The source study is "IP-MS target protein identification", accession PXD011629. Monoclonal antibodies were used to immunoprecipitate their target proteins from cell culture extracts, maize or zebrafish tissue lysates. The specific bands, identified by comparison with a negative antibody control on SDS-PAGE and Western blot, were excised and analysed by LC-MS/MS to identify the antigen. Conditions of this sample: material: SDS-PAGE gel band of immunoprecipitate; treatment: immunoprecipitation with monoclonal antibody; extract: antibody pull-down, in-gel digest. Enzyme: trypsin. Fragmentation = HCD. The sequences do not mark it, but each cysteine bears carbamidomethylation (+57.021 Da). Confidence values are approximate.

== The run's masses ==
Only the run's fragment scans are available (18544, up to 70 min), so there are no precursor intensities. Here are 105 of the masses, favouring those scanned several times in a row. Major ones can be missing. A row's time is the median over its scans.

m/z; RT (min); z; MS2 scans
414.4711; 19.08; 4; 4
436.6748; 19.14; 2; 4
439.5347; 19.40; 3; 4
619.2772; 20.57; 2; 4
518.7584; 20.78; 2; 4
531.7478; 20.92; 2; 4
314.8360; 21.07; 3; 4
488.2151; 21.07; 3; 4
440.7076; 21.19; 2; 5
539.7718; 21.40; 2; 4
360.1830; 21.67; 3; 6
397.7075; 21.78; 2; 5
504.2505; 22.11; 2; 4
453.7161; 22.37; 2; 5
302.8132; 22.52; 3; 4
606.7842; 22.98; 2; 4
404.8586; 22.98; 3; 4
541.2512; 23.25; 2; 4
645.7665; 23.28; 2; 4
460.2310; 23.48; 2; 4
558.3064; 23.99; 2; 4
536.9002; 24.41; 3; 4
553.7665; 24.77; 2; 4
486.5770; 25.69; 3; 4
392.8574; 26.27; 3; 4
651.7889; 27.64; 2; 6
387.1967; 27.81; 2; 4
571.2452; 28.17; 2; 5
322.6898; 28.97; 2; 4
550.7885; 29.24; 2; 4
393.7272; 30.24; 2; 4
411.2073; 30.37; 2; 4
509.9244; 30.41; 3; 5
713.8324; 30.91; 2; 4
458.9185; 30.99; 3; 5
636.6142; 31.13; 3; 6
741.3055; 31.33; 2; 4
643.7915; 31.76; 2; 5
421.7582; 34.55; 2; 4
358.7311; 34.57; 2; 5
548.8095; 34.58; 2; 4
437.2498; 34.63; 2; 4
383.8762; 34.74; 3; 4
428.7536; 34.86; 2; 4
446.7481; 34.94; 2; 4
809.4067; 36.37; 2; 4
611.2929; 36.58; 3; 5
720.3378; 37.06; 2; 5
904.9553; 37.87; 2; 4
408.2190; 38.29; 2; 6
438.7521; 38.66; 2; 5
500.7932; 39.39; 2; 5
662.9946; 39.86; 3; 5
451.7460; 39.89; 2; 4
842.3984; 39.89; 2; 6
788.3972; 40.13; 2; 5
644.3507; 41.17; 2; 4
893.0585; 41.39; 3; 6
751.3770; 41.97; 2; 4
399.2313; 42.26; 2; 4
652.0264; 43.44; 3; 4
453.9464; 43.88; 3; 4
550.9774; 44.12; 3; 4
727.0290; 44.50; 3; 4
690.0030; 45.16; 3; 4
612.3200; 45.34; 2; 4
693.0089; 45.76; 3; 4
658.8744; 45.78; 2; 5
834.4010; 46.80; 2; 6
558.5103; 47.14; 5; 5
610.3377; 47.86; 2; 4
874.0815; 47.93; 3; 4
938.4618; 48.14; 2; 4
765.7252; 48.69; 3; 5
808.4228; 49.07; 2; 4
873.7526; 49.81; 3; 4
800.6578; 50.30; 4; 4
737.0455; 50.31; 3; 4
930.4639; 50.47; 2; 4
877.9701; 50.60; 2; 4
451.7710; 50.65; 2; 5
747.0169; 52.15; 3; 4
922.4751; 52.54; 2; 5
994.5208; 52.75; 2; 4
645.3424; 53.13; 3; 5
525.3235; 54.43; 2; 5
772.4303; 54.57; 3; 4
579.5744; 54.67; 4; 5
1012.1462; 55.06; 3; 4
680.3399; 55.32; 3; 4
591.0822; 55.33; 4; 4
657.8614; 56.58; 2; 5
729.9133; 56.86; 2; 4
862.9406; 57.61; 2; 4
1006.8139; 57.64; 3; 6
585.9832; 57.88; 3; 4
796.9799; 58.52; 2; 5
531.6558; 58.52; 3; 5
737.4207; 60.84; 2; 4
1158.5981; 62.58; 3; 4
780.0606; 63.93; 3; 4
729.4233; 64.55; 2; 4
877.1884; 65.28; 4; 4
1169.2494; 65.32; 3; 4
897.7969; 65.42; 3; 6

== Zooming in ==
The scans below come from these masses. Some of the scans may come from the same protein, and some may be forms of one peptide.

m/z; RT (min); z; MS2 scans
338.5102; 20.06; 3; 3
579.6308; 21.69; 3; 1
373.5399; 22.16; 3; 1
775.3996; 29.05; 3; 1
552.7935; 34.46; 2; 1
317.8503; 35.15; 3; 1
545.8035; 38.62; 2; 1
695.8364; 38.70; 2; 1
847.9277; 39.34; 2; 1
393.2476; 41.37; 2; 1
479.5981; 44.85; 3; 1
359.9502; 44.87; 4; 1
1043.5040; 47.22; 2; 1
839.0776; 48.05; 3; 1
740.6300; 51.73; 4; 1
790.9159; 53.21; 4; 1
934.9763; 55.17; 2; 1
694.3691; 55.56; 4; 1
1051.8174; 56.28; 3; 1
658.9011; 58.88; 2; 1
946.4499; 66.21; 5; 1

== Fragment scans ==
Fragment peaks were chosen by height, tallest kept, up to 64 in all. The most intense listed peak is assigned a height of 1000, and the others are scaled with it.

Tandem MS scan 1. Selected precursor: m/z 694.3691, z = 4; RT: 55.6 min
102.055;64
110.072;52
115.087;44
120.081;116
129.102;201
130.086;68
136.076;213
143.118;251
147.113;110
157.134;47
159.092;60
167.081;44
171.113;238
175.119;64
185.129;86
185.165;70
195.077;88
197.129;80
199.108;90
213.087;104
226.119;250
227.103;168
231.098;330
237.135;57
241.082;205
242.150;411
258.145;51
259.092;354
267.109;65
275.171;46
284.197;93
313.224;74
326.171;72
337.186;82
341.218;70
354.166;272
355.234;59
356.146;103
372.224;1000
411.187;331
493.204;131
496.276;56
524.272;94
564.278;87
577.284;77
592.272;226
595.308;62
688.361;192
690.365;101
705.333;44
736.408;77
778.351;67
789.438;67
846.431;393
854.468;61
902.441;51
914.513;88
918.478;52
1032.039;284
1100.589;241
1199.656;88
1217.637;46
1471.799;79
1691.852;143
Suggested sequence: EELGLAVPEEHVWGLLRPVYDPQK
Est. probability: 0.90
Competing matches: none in contention
Peak identities:
  102.06 a1
  110.07 H immonium
  129.10 y1-H2O
  130.09 y1-NH3
  136.08 Y immonium
  143.12 int(LG-CO)
  147.11 y1
  157.13 int(LA-CO)
  159.09 W immonium
  171.11 int(LG)
  185.13 int(LA)
  197.13 int(VP)
  199.11 int(PE-CO)
  213.09 int(DP)
  226.12 int(PQ)
  227.10 int(PE)
  231.10 a2
  237.14 int(HV)
  241.08 b2-H2O
  242.15 int(GLA)
  258.15 y2-NH3
  259.09 b2
  267.11 int(EH)
  275.17 y2
  284.20 int(LGL)
  326.17 int(VPE)
  341.22 int(GLAV)
  354.17 b3-H2O
  355.23 int(LGLA)
  356.15 int(PEE)
  372.22 y3
  411.19 b4-H2O
  493.20 int(PEEH)
  524.27 b5-H2O
  592.27 int(PEEHV)
  595.31 b6-H2O
  688.36 y17+++
  736.41 y12++
  778.35 int(PEEHVW)
  846.43 y7
  854.47 y14++
  1032.04 y17++
  1471.80 y12

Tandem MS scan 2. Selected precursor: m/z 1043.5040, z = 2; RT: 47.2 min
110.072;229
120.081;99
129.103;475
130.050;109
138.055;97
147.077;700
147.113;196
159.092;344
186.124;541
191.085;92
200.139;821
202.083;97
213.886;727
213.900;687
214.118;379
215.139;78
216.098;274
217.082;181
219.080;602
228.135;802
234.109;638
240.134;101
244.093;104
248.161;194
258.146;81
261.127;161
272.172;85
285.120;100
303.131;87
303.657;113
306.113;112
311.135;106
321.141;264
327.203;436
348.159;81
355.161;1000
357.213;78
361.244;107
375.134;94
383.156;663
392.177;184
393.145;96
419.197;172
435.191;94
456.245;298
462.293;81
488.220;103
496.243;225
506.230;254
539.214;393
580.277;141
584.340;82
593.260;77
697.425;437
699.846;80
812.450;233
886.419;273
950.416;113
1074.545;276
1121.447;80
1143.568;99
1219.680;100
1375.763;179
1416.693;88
Suggested sequence: NIVEKIDFDSVSSIM[Oxidation]ASSQ
Est. probability: 0.99
Competing matches: none in contention
Peak identities:
  120.08 F immonium
  130.05 y1-NH3
  147.08 y1
  200.14 a2
  216.10 y2-H2O
  217.08 y2-NH3
  228.14 b2
  234.11 y2
  303.13 y3-H2O
  306.11 int(M[Oxidation]AS)
  321.14 y3
  327.20 b3
  348.16 int(SIM[Oxidation])
  357.21 int(VEK)
  392.18 y4
  393.15 int(M[Oxidation]ASS)
  419.20 int(SIM[Oxidation]A)
  435.19 int(SSIM[Oxidation])
  456.25 b4
  539.21 y5
  584.34 b5
  697.43 b6
  812.45 b7
  1074.55 b9
  1143.57 b10-H2O
  1416.69 b13-H2O

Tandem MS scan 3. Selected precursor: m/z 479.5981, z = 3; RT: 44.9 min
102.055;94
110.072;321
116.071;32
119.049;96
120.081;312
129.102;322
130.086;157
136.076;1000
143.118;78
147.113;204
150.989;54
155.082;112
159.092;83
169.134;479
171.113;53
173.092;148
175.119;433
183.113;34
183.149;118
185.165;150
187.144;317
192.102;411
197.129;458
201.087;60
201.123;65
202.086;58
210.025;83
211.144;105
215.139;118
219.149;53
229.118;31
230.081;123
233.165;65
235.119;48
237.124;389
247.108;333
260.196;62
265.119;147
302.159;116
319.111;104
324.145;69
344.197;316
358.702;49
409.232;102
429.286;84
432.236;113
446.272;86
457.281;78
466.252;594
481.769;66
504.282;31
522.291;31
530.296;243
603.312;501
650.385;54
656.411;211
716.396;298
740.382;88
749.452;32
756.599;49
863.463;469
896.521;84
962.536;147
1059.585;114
Suggested sequence: YTLPVFLHGPHR
Est. probability: 0.99
Competing matches: none in contention
Peak identities:
  110.07 H immonium
  120.08 F immonium
  136.08 Y immonium
  155.08 int(GP)
  169.13 int(PV-CO)
  175.12 y1
  183.15 int(LP-CO)
  187.14 int(TL-CO)
  197.13 int(PV)
  211.14 int(LP)
  215.14 int(TL)
  235.12 int(PH)
  237.12 a2
  247.11 b2-H2O
  265.12 b2
  302.16 y5++
  344.20 int(PVF)
  358.70 y6++
  409.23 y3
  432.24 y7++
  457.28 int(LPVF)
  466.25 y4
  481.77 y8++
  530.30 y9++
  603.31 y5
  716.40 y6
  863.46 y7
  962.54 y8
  1059.59 y9

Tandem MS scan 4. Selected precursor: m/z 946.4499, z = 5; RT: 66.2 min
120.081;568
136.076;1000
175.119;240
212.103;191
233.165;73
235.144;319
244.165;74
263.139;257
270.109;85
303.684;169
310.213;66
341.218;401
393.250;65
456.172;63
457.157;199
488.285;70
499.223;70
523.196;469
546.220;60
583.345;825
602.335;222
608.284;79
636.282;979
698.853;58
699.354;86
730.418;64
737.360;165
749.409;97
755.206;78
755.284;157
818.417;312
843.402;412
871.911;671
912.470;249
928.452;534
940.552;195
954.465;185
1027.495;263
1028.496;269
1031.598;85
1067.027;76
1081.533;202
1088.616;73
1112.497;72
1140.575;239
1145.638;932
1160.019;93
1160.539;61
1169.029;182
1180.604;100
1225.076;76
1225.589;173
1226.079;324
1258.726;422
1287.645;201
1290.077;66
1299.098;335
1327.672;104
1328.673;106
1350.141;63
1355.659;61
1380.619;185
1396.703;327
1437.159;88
Suggested sequence: VYYSPGPKDEDEDYIVDHTIIM[Oxidation]YLIGPDGEFLDYFGQNKR
Est. probability: 0.90
Competing matches: none in contention
Peak identities:
  120.08 F immonium
  136.08 Y immonium
  175.12 y1
  235.14 a2
  263.14 b2
  270.11 int(GPD)
  546.22 int(PDGEF)
  602.34 y5
  737.36 y12++
  749.41 y6
  843.40 y14++
  871.91 y15++
  912.47 y7
  928.45 y16++
  1027.50 y8
  1028.50 y8 isotope
  1112.50 b19++
  1140.58 y9
  1160.02 b20-H2O++
  1169.03 b20++
  1225.59 b21++
  1287.65 y10
  1290.08 b22-H2O++
  1299.10 b22++
  1437.16 b24++
Likely also present: LFGFKEDPFVFIPEDDPLFPPIEK [z=3] - y5 583.35, y6 730.42, y8 940.55, b9 1081.53, b10 1180.60, b11 1327.67, y12 1396.70

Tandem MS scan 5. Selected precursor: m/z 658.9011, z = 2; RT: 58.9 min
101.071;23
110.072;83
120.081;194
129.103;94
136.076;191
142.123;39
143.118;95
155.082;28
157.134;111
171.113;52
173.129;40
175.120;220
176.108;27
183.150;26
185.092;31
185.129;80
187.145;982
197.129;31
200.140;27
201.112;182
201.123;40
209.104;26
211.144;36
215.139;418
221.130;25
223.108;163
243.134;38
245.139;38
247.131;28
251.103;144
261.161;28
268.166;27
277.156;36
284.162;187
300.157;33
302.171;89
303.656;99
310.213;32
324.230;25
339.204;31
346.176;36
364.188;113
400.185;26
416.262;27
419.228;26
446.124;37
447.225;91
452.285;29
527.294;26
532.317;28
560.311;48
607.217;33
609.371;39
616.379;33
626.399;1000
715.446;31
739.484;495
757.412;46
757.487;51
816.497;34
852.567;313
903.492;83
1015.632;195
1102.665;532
Suggested sequence: TLSYLLPLLQR
Est. probability: 0.99
Competing matches: none in contention
Peak identities:
  101.07 Q immonium
  136.08 Y immonium
  173.13 int(LS-CO)
  175.12 y1
  183.15 int(LP-CO)
  187.15 a2
  197.13 b2-H2O
  201.12 int(LS)
  211.14 int(LP)
  215.14 b2
  223.11 int(SY-CO)
  251.10 int(SY)
  277.16 int(YL)
  284.16 b3-H2O
  302.17 b3
  324.23 int(LLP)
  346.18 int(LSY-H2O)
  364.19 int(LSY)
  416.26 y3
  447.23 b4-H2O
  452.29 int(PLLQ)
  560.31 b5-H2O
  609.37 y5-NH3
  626.40 y5
  739.48 y6
  852.57 y7
  1015.63 y8
  1102.67 y9

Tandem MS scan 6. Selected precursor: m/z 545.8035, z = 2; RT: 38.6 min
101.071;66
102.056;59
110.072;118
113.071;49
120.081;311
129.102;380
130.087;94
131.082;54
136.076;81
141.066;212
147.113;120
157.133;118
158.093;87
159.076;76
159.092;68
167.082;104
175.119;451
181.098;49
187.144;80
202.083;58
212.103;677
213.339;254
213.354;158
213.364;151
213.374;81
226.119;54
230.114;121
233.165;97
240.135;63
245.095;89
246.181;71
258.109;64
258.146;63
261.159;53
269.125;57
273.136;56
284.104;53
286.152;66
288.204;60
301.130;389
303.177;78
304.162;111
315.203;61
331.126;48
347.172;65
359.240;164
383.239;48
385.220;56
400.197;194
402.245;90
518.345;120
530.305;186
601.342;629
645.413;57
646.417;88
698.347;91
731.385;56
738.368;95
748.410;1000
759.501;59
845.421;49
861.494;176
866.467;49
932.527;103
Suggested sequence: GTALFAQVQR
Est. probability: 0.99
Competing matches: none in contention
Peak identities:
  101.07 Q immonium
  120.08 F immonium
  131.08 a2
  141.07 b2-H2O
  158.09 y1-NH3
  159.08 b2
  175.12 y1
  212.10 b3-H2O
  230.11 b3
  233.17 int(LF-CO)
  261.16 int(LF)
  286.15 y2-NH3
  303.18 y2
  347.17 int(FAQ)
  385.22 y3-NH3
  402.25 y3
  530.31 y4
  601.34 y5
  731.39 y6-NH3
  748.41 y6
  861.49 y7
  932.53 y8

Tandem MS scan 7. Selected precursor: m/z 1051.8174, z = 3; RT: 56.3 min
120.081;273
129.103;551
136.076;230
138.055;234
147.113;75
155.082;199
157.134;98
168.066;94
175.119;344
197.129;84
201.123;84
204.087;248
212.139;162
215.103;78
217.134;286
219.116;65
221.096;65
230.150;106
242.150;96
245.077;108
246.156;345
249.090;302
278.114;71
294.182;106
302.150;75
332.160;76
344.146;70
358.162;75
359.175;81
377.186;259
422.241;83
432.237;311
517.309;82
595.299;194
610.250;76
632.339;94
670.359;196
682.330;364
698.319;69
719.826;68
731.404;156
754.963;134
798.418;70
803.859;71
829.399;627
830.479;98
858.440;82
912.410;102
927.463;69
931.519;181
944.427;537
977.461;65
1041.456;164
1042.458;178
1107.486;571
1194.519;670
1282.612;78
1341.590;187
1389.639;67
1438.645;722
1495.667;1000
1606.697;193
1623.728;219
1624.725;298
Suggested sequence: M[Oxidation]TKPPVQEM[Oxidation]VDELQGPFSYDFSYWAR
Est. probability: 0.99
Competing matches: none in contention
Peak identities:
  120.08 F immonium
  136.08 Y immonium
  155.08 int(GP)
  175.12 y1
  197.13 int(PV)
  212.14 int(TK-H2O)
  215.10 int(VD)
  221.10 a2
  230.15 int(TK)
  242.15 int(LQ)
  245.08 int(DE)
  246.16 y2
  249.09 b2
  294.18 int(PPV)
  302.15 int(GPF)
  332.16 int(PFS)
  344.15 int(VDE)
  358.16 int(DEL)
  359.18 b3-H2O
  377.19 b3
  422.24 int(PPVQ)
  432.24 y3
  595.30 y4
  610.25 int(PFSYD)
  670.36 b6
  682.33 y5
  698.32 int(PPVQEM[Oxidation])
  719.83 y11++
  798.42 b7
  803.86 y13-NH3++
  829.40 y6
  927.46 b8
  944.43 y7
  1107.49 y8
  1194.52 y9
  1341.59 y10
  1438.65 y11
  1495.67 y12
  1606.70 y13-NH3
  1623.73 y13
  1624.73 y13 isotope

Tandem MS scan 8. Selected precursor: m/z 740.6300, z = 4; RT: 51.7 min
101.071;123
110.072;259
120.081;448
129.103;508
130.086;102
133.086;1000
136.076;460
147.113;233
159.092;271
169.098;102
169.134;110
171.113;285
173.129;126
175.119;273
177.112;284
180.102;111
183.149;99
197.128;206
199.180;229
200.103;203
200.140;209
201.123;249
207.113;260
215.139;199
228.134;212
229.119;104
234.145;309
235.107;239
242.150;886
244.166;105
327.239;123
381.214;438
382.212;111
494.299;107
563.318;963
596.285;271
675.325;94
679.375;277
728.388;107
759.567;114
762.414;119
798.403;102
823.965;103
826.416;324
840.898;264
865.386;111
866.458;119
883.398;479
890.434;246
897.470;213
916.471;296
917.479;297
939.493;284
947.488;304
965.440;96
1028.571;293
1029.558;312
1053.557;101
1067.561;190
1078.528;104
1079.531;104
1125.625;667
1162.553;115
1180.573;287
Suggested sequence: LMDHVGTEPSIKEDQVIQLM[Oxidation]NAIFSK
Est. probability: 0.99
Competing matches: none in contention
Peak identities:
  101.07 Q immonium
  110.07 H immonium
  120.08 F immonium
  129.10 y1-H2O
  130.09 y1-NH3
  147.11 y1
  234.15 y2
  381.21 y3
  494.30 y4
  596.29 b5
  679.38 y6
  762.41 y7-CH4SO
  826.42 y7
  840.90 b15++
  865.39 b8-H2O
  883.40 b8
  890.43 b16++
  939.49 y8
  1067.56 y9
  1162.55 b11-H2O
  1180.57 b11

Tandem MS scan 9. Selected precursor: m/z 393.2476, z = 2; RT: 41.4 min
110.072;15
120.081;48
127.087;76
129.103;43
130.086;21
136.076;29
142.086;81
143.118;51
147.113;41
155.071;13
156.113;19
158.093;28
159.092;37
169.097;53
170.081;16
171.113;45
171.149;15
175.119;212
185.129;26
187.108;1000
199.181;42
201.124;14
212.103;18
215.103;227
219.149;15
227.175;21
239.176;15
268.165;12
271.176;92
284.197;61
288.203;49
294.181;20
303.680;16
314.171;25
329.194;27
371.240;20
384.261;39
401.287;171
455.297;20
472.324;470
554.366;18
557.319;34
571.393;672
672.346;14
Suggested sequence: DVVALIR
Est. probability: 0.99
Competing matches: none in contention
Peak identities:
  143.12 int(VA-CO)
  158.09 y1-NH3
  171.11 int(VA)
  175.12 y1
  185.13 int(AL)
  187.11 a2
  199.18 int(LI-CO)
  215.10 b2
  227.18 int(LI)
  271.18 y2-NH3
  284.20 int(VAL)
  288.20 y2
  314.17 b3
  384.26 y3-NH3
  401.29 y3
  455.30 y4-NH3
  472.32 y4
  554.37 y5-NH3
  571.39 y5

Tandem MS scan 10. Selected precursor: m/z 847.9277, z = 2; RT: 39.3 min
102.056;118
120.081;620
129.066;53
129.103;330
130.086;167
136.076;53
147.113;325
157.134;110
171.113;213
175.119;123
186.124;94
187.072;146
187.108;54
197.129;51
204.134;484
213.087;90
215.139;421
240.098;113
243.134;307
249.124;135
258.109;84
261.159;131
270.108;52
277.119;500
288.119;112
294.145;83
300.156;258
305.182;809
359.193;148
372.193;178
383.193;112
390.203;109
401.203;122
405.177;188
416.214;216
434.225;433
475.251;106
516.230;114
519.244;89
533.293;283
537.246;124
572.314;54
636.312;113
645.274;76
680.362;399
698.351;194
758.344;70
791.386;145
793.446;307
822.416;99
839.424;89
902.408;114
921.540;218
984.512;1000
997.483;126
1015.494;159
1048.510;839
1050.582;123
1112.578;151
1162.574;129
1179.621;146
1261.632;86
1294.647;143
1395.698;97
Suggested sequence: LGETDEEKLFVETGK
Est. probability: 0.99
Competing matches: none in contention
Peak identities:
  102.06 E immonium
  120.08 F immonium
  129.10 y1-H2O
  130.09 y1-NH3
  147.11 y1
  171.11 b2
  186.12 y2-H2O
  187.07 int(GE)
  187.11 y2-NH3
  204.13 y2
  261.16 int(LF)
  270.11 int(GET-H2O)
  288.12 int(GET)
  300.16 b3
  305.18 y3
  383.19 b4-H2O
  401.20 b4
  416.21 y4-H2O
  434.23 y4
  516.23 b5
  533.29 y5
  645.27 b6
  680.36 y6
  698.35 y12++
  791.39 y14++
  793.45 y7
  902.41 b8
  921.54 y8
  997.48 b9-H2O
  1015.49 b9
  1050.58 y9
  1179.62 y10
  1261.63 b11
  1294.65 y11
  1395.70 y12
Likely also present: EIFEQPESVVNTM[Oxidation]R [z=2] - y1 175.12, b2 243.13, b3 390.20, b4 519.24, y4 537.25, y5 636.31, y7 822.42, y9 1048.51

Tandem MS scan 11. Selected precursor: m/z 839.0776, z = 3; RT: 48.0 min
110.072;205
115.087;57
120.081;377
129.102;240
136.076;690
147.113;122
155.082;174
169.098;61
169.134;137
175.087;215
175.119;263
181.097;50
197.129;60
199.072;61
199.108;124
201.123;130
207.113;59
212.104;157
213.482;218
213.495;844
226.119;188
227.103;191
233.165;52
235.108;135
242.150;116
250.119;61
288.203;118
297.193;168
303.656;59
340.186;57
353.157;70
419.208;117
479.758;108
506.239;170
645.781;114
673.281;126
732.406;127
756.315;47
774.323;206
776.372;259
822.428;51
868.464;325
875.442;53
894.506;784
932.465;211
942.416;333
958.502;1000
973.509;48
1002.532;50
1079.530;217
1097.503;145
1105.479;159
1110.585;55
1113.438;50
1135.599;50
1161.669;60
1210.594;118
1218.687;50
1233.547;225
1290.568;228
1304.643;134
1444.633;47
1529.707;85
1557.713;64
Suggested sequence: EREEETPAYQGPGIPELLSPM[Oxidation]R
Est. probability: 0.99
Competing matches: none in contention
Peak identities:
  136.08 Y immonium
  175.12 y1
  212.10 int(GPG)
  340.19 int(IPE)
  419.21 y3
  479.76 y8++
  506.24 y4
  645.78 b11++
  673.28 b5
  732.41 y6
  756.32 b6-H2O
  774.32 b6
  894.51 y8-CH4SO
  942.42 b8
  958.50 y8
  1105.48 b9
  1110.59 y10-H2O
  1161.67 y11-CH4SO
  1218.69 y12-CH4SO
  1233.55 b10
  1290.57 b11
  1444.63 b13
  1557.71 b14

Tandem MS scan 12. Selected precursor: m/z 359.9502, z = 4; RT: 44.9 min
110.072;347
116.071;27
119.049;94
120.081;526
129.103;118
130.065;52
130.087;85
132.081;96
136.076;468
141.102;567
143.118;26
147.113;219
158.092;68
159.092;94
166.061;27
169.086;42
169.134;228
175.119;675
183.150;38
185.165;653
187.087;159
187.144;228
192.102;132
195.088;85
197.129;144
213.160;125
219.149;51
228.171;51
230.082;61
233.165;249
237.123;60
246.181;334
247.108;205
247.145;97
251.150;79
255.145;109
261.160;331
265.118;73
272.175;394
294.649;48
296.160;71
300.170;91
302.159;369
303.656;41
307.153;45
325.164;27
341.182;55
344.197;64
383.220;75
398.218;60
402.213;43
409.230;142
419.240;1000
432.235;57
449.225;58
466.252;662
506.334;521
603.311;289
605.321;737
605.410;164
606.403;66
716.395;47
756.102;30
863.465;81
Same neutral mass as scan 3, in a different charge state and at about the same time. Shared peaks include scan 3's y1, y3, y4, y5, y5++, y6, y7 and y7++.
Suggested sequence: YTLPVFLHGPHR
Est. probability: 0.98
Competing matches: none in contention
Peak identities:
  110.07 H immonium
  120.08 F immonium
  136.08 Y immonium
  158.09 y1-NH3
  175.12 y1
  237.12 a2
  247.11 b2-H2O
  265.12 b2
  302.16 y5++
  344.20 int(PVF)
  398.22 int(FLH)
  409.23 y3
  432.24 y7++
  449.23 y4-NH3
  466.25 y4
  603.31 y5
  716.40 y6
  863.47 y7

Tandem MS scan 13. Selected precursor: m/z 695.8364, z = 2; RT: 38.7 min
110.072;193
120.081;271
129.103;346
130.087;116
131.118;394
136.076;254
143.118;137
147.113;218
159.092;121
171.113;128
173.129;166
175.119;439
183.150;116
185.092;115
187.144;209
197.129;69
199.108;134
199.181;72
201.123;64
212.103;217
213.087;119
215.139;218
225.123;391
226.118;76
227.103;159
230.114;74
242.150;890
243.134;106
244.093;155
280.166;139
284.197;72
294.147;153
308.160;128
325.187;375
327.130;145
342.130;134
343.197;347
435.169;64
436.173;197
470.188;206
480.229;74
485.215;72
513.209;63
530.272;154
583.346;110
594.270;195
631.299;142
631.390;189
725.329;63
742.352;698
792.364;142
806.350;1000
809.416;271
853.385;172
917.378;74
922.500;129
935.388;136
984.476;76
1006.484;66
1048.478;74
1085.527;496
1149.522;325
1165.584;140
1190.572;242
Suggested sequence: IQTLEPDNWM[Oxidation]K
Est. probability: 0.99
Competing matches: none in contention
Peak identities:
  129.10 y1-H2O
  130.09 y1-NH3
  147.11 y1
  159.09 W immonium
  225.12 b2-NH3
  242.15 b2
  294.15 y2
  325.19 b3-H2O
  327.13 int(PDN)
  342.13 int(EPD)
  343.20 b3
  480.23 y3
  513.21 int(PDNW)
  530.27 y4-CH4SO
  594.27 y4
  742.35 y6-CH4SO
  806.35 y6
  917.38 y7-H2O
  935.39 y7
  984.48 y8-CH4SO
  1048.48 y8
  1085.53 y9-CH4SO
  1149.52 y9

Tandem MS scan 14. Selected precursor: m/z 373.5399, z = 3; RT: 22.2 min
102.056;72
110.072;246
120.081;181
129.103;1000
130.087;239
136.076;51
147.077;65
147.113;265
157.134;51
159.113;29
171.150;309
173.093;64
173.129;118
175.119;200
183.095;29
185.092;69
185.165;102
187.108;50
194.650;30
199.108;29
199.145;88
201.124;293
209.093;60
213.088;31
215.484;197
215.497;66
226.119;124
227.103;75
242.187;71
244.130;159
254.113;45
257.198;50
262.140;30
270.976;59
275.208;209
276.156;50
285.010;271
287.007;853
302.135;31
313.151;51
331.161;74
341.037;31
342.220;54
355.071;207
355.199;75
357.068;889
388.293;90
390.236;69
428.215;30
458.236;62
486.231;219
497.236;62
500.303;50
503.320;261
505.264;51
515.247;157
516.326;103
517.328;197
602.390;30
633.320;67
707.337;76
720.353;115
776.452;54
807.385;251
Suggested sequence: VVLSSQDKDK
Est. probability: 0.99
Competing matches: none in contention
Peak identities:
  129.10 y1-H2O
  130.09 y1-NH3
  147.11 y1
  171.15 a2
  187.11 y3-NH3++
  199.15 b2
  244.13 y2-H2O
  262.14 y2
  390.24 y3
  505.26 y4
  633.32 y5
  720.35 y6
  807.39 y7

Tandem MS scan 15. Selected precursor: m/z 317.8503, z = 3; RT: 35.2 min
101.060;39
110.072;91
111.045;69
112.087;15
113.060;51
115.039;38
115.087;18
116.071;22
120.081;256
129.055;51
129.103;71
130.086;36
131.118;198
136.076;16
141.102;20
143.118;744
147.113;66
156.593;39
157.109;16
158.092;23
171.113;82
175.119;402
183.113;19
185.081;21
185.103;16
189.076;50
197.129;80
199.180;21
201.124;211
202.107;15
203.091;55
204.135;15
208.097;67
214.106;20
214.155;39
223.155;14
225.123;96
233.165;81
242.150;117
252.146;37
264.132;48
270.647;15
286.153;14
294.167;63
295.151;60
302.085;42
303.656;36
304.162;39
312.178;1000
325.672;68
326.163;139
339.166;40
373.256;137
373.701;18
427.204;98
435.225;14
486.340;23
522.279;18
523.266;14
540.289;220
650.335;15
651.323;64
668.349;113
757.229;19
Suggested sequence: GLLQLDHR
Est. probability: 0.99
Competing matches: none in contention
Peak identities:
  110.07 H immonium
  112.09 R-NH3 immonium
  143.12 a2
  156.59 y2++
  157.11 y1-H2O
  158.09 y1-NH3
  171.11 b2
  175.12 y1
  214.11 y3++
  214.16 int(LQ-CO)
  242.15 int(LQ)
  270.65 y4++
  294.17 y2-H2O
  295.15 y2-NH3
  312.18 y2
  325.67 y5-H2O++
  326.16 y5-NH3++
  427.20 y3
  522.28 y4-H2O
  523.27 y4-NH3
  540.29 y4
  650.34 y5-H2O
  651.32 y5-NH3
  668.35 y5

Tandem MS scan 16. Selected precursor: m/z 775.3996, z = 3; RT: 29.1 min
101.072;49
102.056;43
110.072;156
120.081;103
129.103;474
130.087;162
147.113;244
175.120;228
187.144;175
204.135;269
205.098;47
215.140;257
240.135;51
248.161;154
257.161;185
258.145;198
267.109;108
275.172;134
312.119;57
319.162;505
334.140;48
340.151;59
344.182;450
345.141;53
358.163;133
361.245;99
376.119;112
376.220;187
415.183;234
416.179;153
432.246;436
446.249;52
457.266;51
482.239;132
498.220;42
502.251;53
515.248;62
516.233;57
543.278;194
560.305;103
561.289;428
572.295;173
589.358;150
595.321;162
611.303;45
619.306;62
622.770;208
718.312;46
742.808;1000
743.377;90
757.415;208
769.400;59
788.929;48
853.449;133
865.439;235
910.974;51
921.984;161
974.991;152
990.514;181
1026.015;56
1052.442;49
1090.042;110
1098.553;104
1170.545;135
Suggested sequence: KSEHLSVRPQTALEENETQK
Est. probability: 0.90
Competing matches: none in contention
Peak identities:
  101.07 Q immonium
  102.06 E immonium
  110.07 H immonium
  129.10 y1-H2O
  130.09 y1-NH3
  147.11 y1
  257.16 y2-H2O
  258.15 y2-NH3
  275.17 y2
  345.14 int(NET)
  376.22 y3
  482.24 b4
  595.32 b5
  619.31 y5
  769.40 precursor-H2O+++
  788.93 b14++
  853.45 b15++
  865.44 y15++
  921.98 y16++
  974.99 b17++
  990.51 y17++
  1090.04 y19-NH3++
  1098.55 y19++

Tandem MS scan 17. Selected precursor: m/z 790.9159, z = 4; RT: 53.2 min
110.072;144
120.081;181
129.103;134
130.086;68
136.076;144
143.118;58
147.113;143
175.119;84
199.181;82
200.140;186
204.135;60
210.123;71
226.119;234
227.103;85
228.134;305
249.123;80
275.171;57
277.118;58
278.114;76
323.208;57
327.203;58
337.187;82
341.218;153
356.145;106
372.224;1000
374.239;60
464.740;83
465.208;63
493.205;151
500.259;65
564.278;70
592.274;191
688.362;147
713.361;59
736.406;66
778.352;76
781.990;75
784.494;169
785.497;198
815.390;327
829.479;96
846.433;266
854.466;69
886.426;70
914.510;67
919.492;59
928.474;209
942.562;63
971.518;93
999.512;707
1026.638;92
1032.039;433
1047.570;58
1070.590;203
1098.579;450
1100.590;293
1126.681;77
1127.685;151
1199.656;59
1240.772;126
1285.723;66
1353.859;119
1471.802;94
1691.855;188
Compared with scan 1, the neutral mass is about 386.19 Da heavier. The peaks in common include scan 1's y2, y3, y7, y12, y12++, y14++, y17++ and y17+++.
Suggested sequence: ETREELGLAVPEEHVWGLLRPVYDPQK
Est. probability: 0.90
Competing matches: none in contention
Peak identities:
  110.07 H immonium
  129.10 y1-H2O
  130.09 y1-NH3
  136.08 Y immonium
  147.11 y1
  226.12 int(PQ)
  227.10 int(PE)
  275.17 y2
  341.22 int(GLAV)
  356.15 int(PEE)
  372.22 y3
  464.74 b8++
  493.21 int(PEEH)
  500.26 b9++
  592.27 int(PEEHV)
  688.36 y17+++
  736.41 y12++
  778.35 int(PEEHVW)
  815.39 b7
  846.43 y7
  854.47 y14++
  928.47 b8
  971.52 a9
  999.51 b9
  1032.04 y17++
  1070.59 a10
  1098.58 b10
  1285.72 y11
  1471.80 y12

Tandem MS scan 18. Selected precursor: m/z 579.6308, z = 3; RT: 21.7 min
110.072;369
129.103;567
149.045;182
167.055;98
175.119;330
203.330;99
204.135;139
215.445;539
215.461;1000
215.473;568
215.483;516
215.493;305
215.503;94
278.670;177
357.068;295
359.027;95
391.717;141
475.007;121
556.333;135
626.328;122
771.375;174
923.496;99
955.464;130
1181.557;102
Suggested sequence: RVENAGGSPSPEPAGRR
Est. probability: 0.90
Competing matches: none in contention
Peak identities:
  175.12 y1
  278.67 y5++
  391.72 y7++
  556.33 y5
  771.38 b8
  955.46 b10
  1181.56 b12

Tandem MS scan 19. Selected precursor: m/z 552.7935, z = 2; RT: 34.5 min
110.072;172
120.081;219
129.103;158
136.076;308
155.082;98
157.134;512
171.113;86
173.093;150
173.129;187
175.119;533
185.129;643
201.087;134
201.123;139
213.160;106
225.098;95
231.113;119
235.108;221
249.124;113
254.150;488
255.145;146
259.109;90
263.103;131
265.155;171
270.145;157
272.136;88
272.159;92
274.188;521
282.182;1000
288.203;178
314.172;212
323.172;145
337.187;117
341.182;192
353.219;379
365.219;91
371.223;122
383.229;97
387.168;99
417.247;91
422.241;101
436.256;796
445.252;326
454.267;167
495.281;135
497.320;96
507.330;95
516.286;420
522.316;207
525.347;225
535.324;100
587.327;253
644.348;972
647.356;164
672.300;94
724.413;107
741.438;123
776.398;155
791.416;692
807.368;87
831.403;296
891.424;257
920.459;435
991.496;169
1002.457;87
Suggested sequence: LAEFGAAGVNR
Est. probability: 0.99
Competing matches: none in contention
Peak identities:
  120.08 F immonium
  157.13 a2
  175.12 y1
  185.13 b2
  272.14 y2-NH3
  314.17 b3
  445.25 y4
  516.29 y5
  587.33 y6
  644.35 y7
  791.42 y8
  920.46 y9
  991.50 y10
Likely also present: NTDEMVELR [z=2] - y2 288.20, y3 417.25, y5 647.36, y6 776.40, y7 891.42

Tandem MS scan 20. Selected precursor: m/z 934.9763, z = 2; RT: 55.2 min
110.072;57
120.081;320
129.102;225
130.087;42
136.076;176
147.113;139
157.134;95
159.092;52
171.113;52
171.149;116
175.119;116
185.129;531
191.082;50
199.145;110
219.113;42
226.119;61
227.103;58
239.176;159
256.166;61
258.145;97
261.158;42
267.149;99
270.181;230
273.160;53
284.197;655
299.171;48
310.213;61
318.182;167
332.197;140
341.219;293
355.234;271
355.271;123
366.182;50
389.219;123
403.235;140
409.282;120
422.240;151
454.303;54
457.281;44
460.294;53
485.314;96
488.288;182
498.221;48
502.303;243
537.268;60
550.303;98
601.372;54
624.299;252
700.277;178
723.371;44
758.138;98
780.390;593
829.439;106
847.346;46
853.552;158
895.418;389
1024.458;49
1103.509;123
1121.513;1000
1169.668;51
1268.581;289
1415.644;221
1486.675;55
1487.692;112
Suggested sequence: IAVVAFFPEN[Deamidated]GVSDFQK
Est. probability: 0.99
Competing matches: none in contention
Peak identities:
  120.08 F immonium
  129.10 y1-H2O
  130.09 y1-NH3
  147.11 y1
  157.13 a2
  171.11 int(AV)
  171.15 int(VV-CO)
  185.13 b2
  199.15 int(VV)
  219.11 int(AF)
  227.10 int(PE)
  258.15 y2-NH3
  270.18 int(AVV)
  284.20 b3
  318.18 int(VAF)
  341.22 int(AVVA)
  366.18 int(AFF)
  422.24 y3
  454.30 b5
  498.22 int(PEN[Deamidated]GV)
  537.27 y4
  601.37 b6
  624.30 y5
  723.37 y6
  780.39 y7
  895.42 y8
  1024.46 y9
  1103.51 y10-H2O
  1121.51 y10
  1268.58 y11
  1415.64 y12
  1486.68 y13

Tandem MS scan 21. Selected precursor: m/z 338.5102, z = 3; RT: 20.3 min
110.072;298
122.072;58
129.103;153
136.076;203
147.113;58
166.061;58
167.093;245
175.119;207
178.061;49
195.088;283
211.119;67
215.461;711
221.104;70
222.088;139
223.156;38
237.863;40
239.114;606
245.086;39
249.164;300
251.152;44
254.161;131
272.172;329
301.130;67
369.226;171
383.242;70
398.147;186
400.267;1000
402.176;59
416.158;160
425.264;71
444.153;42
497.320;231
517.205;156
Suggested sequence: THYDPPRK
Est. probability: 0.99
Competing matches: none in contention
Peak identities:
  110.07 H immonium
  129.10 y1-H2O
  136.08 Y immonium
  147.11 y1
  211.12 a2
  221.10 b2-H2O
  239.11 b2
  249.16 y4++
  254.16 int(PR)
  301.13 int(HY)
  383.24 y3-NH3
  400.27 y3
  402.18 b3
  416.16 int(HYD)
  497.32 y4
  517.21 b4

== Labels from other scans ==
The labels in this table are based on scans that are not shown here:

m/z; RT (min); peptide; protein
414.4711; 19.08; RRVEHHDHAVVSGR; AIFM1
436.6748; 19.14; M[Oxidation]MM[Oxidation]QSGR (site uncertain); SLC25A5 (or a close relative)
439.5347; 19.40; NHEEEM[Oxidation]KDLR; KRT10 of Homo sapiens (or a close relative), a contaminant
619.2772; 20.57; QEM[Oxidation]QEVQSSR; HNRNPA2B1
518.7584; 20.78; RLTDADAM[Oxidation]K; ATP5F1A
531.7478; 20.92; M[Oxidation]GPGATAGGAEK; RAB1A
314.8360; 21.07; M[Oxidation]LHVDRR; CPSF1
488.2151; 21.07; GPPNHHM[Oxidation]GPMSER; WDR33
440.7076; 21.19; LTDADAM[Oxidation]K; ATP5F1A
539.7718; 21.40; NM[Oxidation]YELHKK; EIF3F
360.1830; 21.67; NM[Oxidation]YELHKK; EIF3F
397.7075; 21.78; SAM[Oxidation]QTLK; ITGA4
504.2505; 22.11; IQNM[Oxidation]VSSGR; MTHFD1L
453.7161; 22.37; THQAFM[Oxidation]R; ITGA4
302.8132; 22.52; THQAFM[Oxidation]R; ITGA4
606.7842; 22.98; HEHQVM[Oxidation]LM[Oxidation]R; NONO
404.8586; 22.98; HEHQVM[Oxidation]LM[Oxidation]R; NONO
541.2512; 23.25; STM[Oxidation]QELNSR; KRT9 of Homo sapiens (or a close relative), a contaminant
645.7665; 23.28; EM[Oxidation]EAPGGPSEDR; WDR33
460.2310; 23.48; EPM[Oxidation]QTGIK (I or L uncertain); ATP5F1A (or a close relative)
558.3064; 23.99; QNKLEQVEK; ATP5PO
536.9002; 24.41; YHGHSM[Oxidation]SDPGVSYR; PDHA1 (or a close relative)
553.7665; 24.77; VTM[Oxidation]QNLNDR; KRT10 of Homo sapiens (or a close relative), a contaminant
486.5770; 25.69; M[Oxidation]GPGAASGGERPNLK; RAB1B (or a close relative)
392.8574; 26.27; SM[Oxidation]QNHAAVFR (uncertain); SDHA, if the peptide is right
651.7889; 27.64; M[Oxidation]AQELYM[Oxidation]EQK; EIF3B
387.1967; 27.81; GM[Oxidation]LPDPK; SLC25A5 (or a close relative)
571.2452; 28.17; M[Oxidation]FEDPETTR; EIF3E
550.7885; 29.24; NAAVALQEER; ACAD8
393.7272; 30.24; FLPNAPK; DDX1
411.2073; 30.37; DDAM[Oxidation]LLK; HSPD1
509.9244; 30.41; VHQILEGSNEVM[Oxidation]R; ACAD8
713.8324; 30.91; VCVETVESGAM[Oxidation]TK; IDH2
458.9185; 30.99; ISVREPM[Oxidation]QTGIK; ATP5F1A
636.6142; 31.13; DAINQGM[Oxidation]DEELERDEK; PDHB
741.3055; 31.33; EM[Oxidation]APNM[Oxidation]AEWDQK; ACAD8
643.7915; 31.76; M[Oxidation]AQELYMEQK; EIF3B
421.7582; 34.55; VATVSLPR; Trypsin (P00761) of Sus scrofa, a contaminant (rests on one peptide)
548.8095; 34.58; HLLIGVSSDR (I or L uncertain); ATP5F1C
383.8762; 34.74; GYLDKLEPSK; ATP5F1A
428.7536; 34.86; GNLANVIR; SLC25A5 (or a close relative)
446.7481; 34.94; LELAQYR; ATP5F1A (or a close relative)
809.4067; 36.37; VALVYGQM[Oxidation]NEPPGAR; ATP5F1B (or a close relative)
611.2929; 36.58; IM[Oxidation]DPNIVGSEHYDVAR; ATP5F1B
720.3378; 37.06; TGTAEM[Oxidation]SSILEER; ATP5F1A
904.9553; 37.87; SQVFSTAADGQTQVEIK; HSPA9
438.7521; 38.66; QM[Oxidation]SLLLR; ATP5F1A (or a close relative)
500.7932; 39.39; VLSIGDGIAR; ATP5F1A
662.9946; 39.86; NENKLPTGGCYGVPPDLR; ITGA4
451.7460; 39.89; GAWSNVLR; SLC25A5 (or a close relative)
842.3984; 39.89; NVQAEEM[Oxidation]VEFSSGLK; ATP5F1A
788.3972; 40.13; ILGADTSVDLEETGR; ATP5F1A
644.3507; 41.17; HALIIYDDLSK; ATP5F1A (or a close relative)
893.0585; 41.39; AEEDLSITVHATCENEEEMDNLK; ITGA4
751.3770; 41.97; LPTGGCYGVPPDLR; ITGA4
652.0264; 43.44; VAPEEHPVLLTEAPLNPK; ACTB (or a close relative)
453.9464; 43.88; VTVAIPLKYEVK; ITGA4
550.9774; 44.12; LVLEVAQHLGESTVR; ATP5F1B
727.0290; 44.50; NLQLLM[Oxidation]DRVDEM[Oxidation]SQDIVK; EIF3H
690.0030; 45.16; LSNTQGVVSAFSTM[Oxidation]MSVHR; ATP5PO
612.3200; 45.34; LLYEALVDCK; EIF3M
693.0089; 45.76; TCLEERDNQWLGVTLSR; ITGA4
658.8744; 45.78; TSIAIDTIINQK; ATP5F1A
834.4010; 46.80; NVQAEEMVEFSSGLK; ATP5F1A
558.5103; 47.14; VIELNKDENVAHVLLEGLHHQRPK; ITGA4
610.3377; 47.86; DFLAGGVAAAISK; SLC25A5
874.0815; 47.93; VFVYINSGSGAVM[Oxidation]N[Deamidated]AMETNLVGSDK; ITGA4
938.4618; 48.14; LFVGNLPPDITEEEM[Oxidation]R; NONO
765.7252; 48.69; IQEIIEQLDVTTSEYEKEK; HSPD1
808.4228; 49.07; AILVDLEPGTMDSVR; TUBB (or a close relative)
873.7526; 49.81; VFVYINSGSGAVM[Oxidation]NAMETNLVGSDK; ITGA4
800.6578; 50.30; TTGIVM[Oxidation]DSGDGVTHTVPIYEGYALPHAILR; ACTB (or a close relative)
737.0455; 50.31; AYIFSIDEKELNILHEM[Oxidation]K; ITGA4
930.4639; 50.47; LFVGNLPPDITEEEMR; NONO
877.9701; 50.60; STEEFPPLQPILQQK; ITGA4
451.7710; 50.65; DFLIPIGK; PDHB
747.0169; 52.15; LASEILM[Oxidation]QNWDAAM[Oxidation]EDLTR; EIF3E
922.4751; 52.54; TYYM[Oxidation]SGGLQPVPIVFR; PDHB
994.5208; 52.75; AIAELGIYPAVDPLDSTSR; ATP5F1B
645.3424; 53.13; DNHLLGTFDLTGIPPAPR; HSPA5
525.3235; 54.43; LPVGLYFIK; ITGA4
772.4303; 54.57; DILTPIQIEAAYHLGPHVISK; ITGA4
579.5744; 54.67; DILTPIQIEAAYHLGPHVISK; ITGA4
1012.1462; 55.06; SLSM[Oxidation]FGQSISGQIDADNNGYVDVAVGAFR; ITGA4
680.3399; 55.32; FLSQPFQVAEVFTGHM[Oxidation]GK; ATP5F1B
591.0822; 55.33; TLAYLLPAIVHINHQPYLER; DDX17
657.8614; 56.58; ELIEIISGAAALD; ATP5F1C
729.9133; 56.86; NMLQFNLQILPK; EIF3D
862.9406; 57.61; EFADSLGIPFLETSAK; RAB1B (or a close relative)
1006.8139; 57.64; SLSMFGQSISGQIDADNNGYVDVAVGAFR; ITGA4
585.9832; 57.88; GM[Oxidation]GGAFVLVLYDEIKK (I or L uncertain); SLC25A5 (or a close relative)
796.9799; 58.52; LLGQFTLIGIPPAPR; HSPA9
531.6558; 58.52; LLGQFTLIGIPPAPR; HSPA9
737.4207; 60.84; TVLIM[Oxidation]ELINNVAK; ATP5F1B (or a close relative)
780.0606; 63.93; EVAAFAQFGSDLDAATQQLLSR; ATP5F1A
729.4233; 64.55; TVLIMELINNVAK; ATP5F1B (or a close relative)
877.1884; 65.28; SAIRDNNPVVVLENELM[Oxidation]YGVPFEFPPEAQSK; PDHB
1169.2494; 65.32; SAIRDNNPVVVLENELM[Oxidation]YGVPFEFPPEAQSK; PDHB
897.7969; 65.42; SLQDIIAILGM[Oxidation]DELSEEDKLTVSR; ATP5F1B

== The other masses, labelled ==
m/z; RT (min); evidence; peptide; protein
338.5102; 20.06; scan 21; THYDPPRK; HNRNPH1 (or a close relative)
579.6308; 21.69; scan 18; RVENAGGSPSPEPAGRR; RSAD1
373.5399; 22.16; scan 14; VVLSSQDKDK; NOMO2 (or a close relative)
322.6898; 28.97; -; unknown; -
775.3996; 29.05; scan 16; KSEHLSVRPQTALEENETQK; MRPS23
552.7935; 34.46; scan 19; LAEFGAAGVNR; RSAD1
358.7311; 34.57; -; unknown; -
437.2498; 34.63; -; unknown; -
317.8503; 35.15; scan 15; GLLQLDHR; RSAD1
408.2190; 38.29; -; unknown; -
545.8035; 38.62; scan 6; GTALFAQVQR; RSAD1
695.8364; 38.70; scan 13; IQTLEPDNWM[Oxidation]K; RSAD1
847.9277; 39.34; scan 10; LGETDEEKLFVETGK; MRPS23
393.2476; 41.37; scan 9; DVVALIR; HK2 (or a close relative)
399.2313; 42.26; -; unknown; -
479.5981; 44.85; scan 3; YTLPVFLHGPHR; NUDT8
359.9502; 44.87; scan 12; YTLPVFLHGPHR; NUDT8
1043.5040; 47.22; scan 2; NIVEKIDFDSVSSIM[Oxidation]ASSQ; EIF3K
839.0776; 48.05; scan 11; EREEETPAYQGPGIPELLSPM[Oxidation]R; OS9
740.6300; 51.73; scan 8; LMDHVGTEPSIKEDQVIQLM[Oxidation]NAIFSK; RPN2
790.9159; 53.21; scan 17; ETREELGLAVPEEHVWGLLRPVYDPQK; NUDT8
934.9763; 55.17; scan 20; IAVVAFFPEN[Deamidated]GVSDFQK; THNSL1
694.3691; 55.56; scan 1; EELGLAVPEEHVWGLLRPVYDPQK; NUDT8
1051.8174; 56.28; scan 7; M[Oxidation]TKPPVQEM[Oxidation]VDELQGPFSYDFSYWAR; NOMO2 (or a close relative)
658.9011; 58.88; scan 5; TLSYLLPLLQR; DDX28
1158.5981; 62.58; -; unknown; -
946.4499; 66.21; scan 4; VYYSPGPKDEDEDYIVDHTIIM[Oxidation]YLIGPDGEFLDYFGQNKR; SCO1

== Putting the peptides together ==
- Scans 1, 3, 12 and 17: 3 peptides of Mitochondrial coenzyme A diphosphatase NUDT8 (NUDT8, Q8WV74, Homo sapiens). These scans cover residues 85-111 and 166-177 of its 236 residues.
- Scans 6, 13, 15, 18 and 19: 5 peptides of Radical S-adenosyl methionine domain-containing protein 1, mitochondrial (RSAD1, Q9HA92, Homo sapiens). These scans cover residues 23-39, 142-152, 233-242, 321-331 and 397-404 of its 442 residues.
- Scans 7 and 14: 2 peptides of BOS complex subunit NOMO2 (NOMO2, Q5JPE7, Homo sapiens). These scans cover residues 431-440 and 733-758 of its 1267 residues. Each could also come from a close relative.
- Scans 10 and 16: 2 peptides of Small ribosomal subunit protein mS23 (MRPS23, Q9Y3D9, Homo sapiens). These scans cover residues 109-123 and 150-169 of its 190 residues.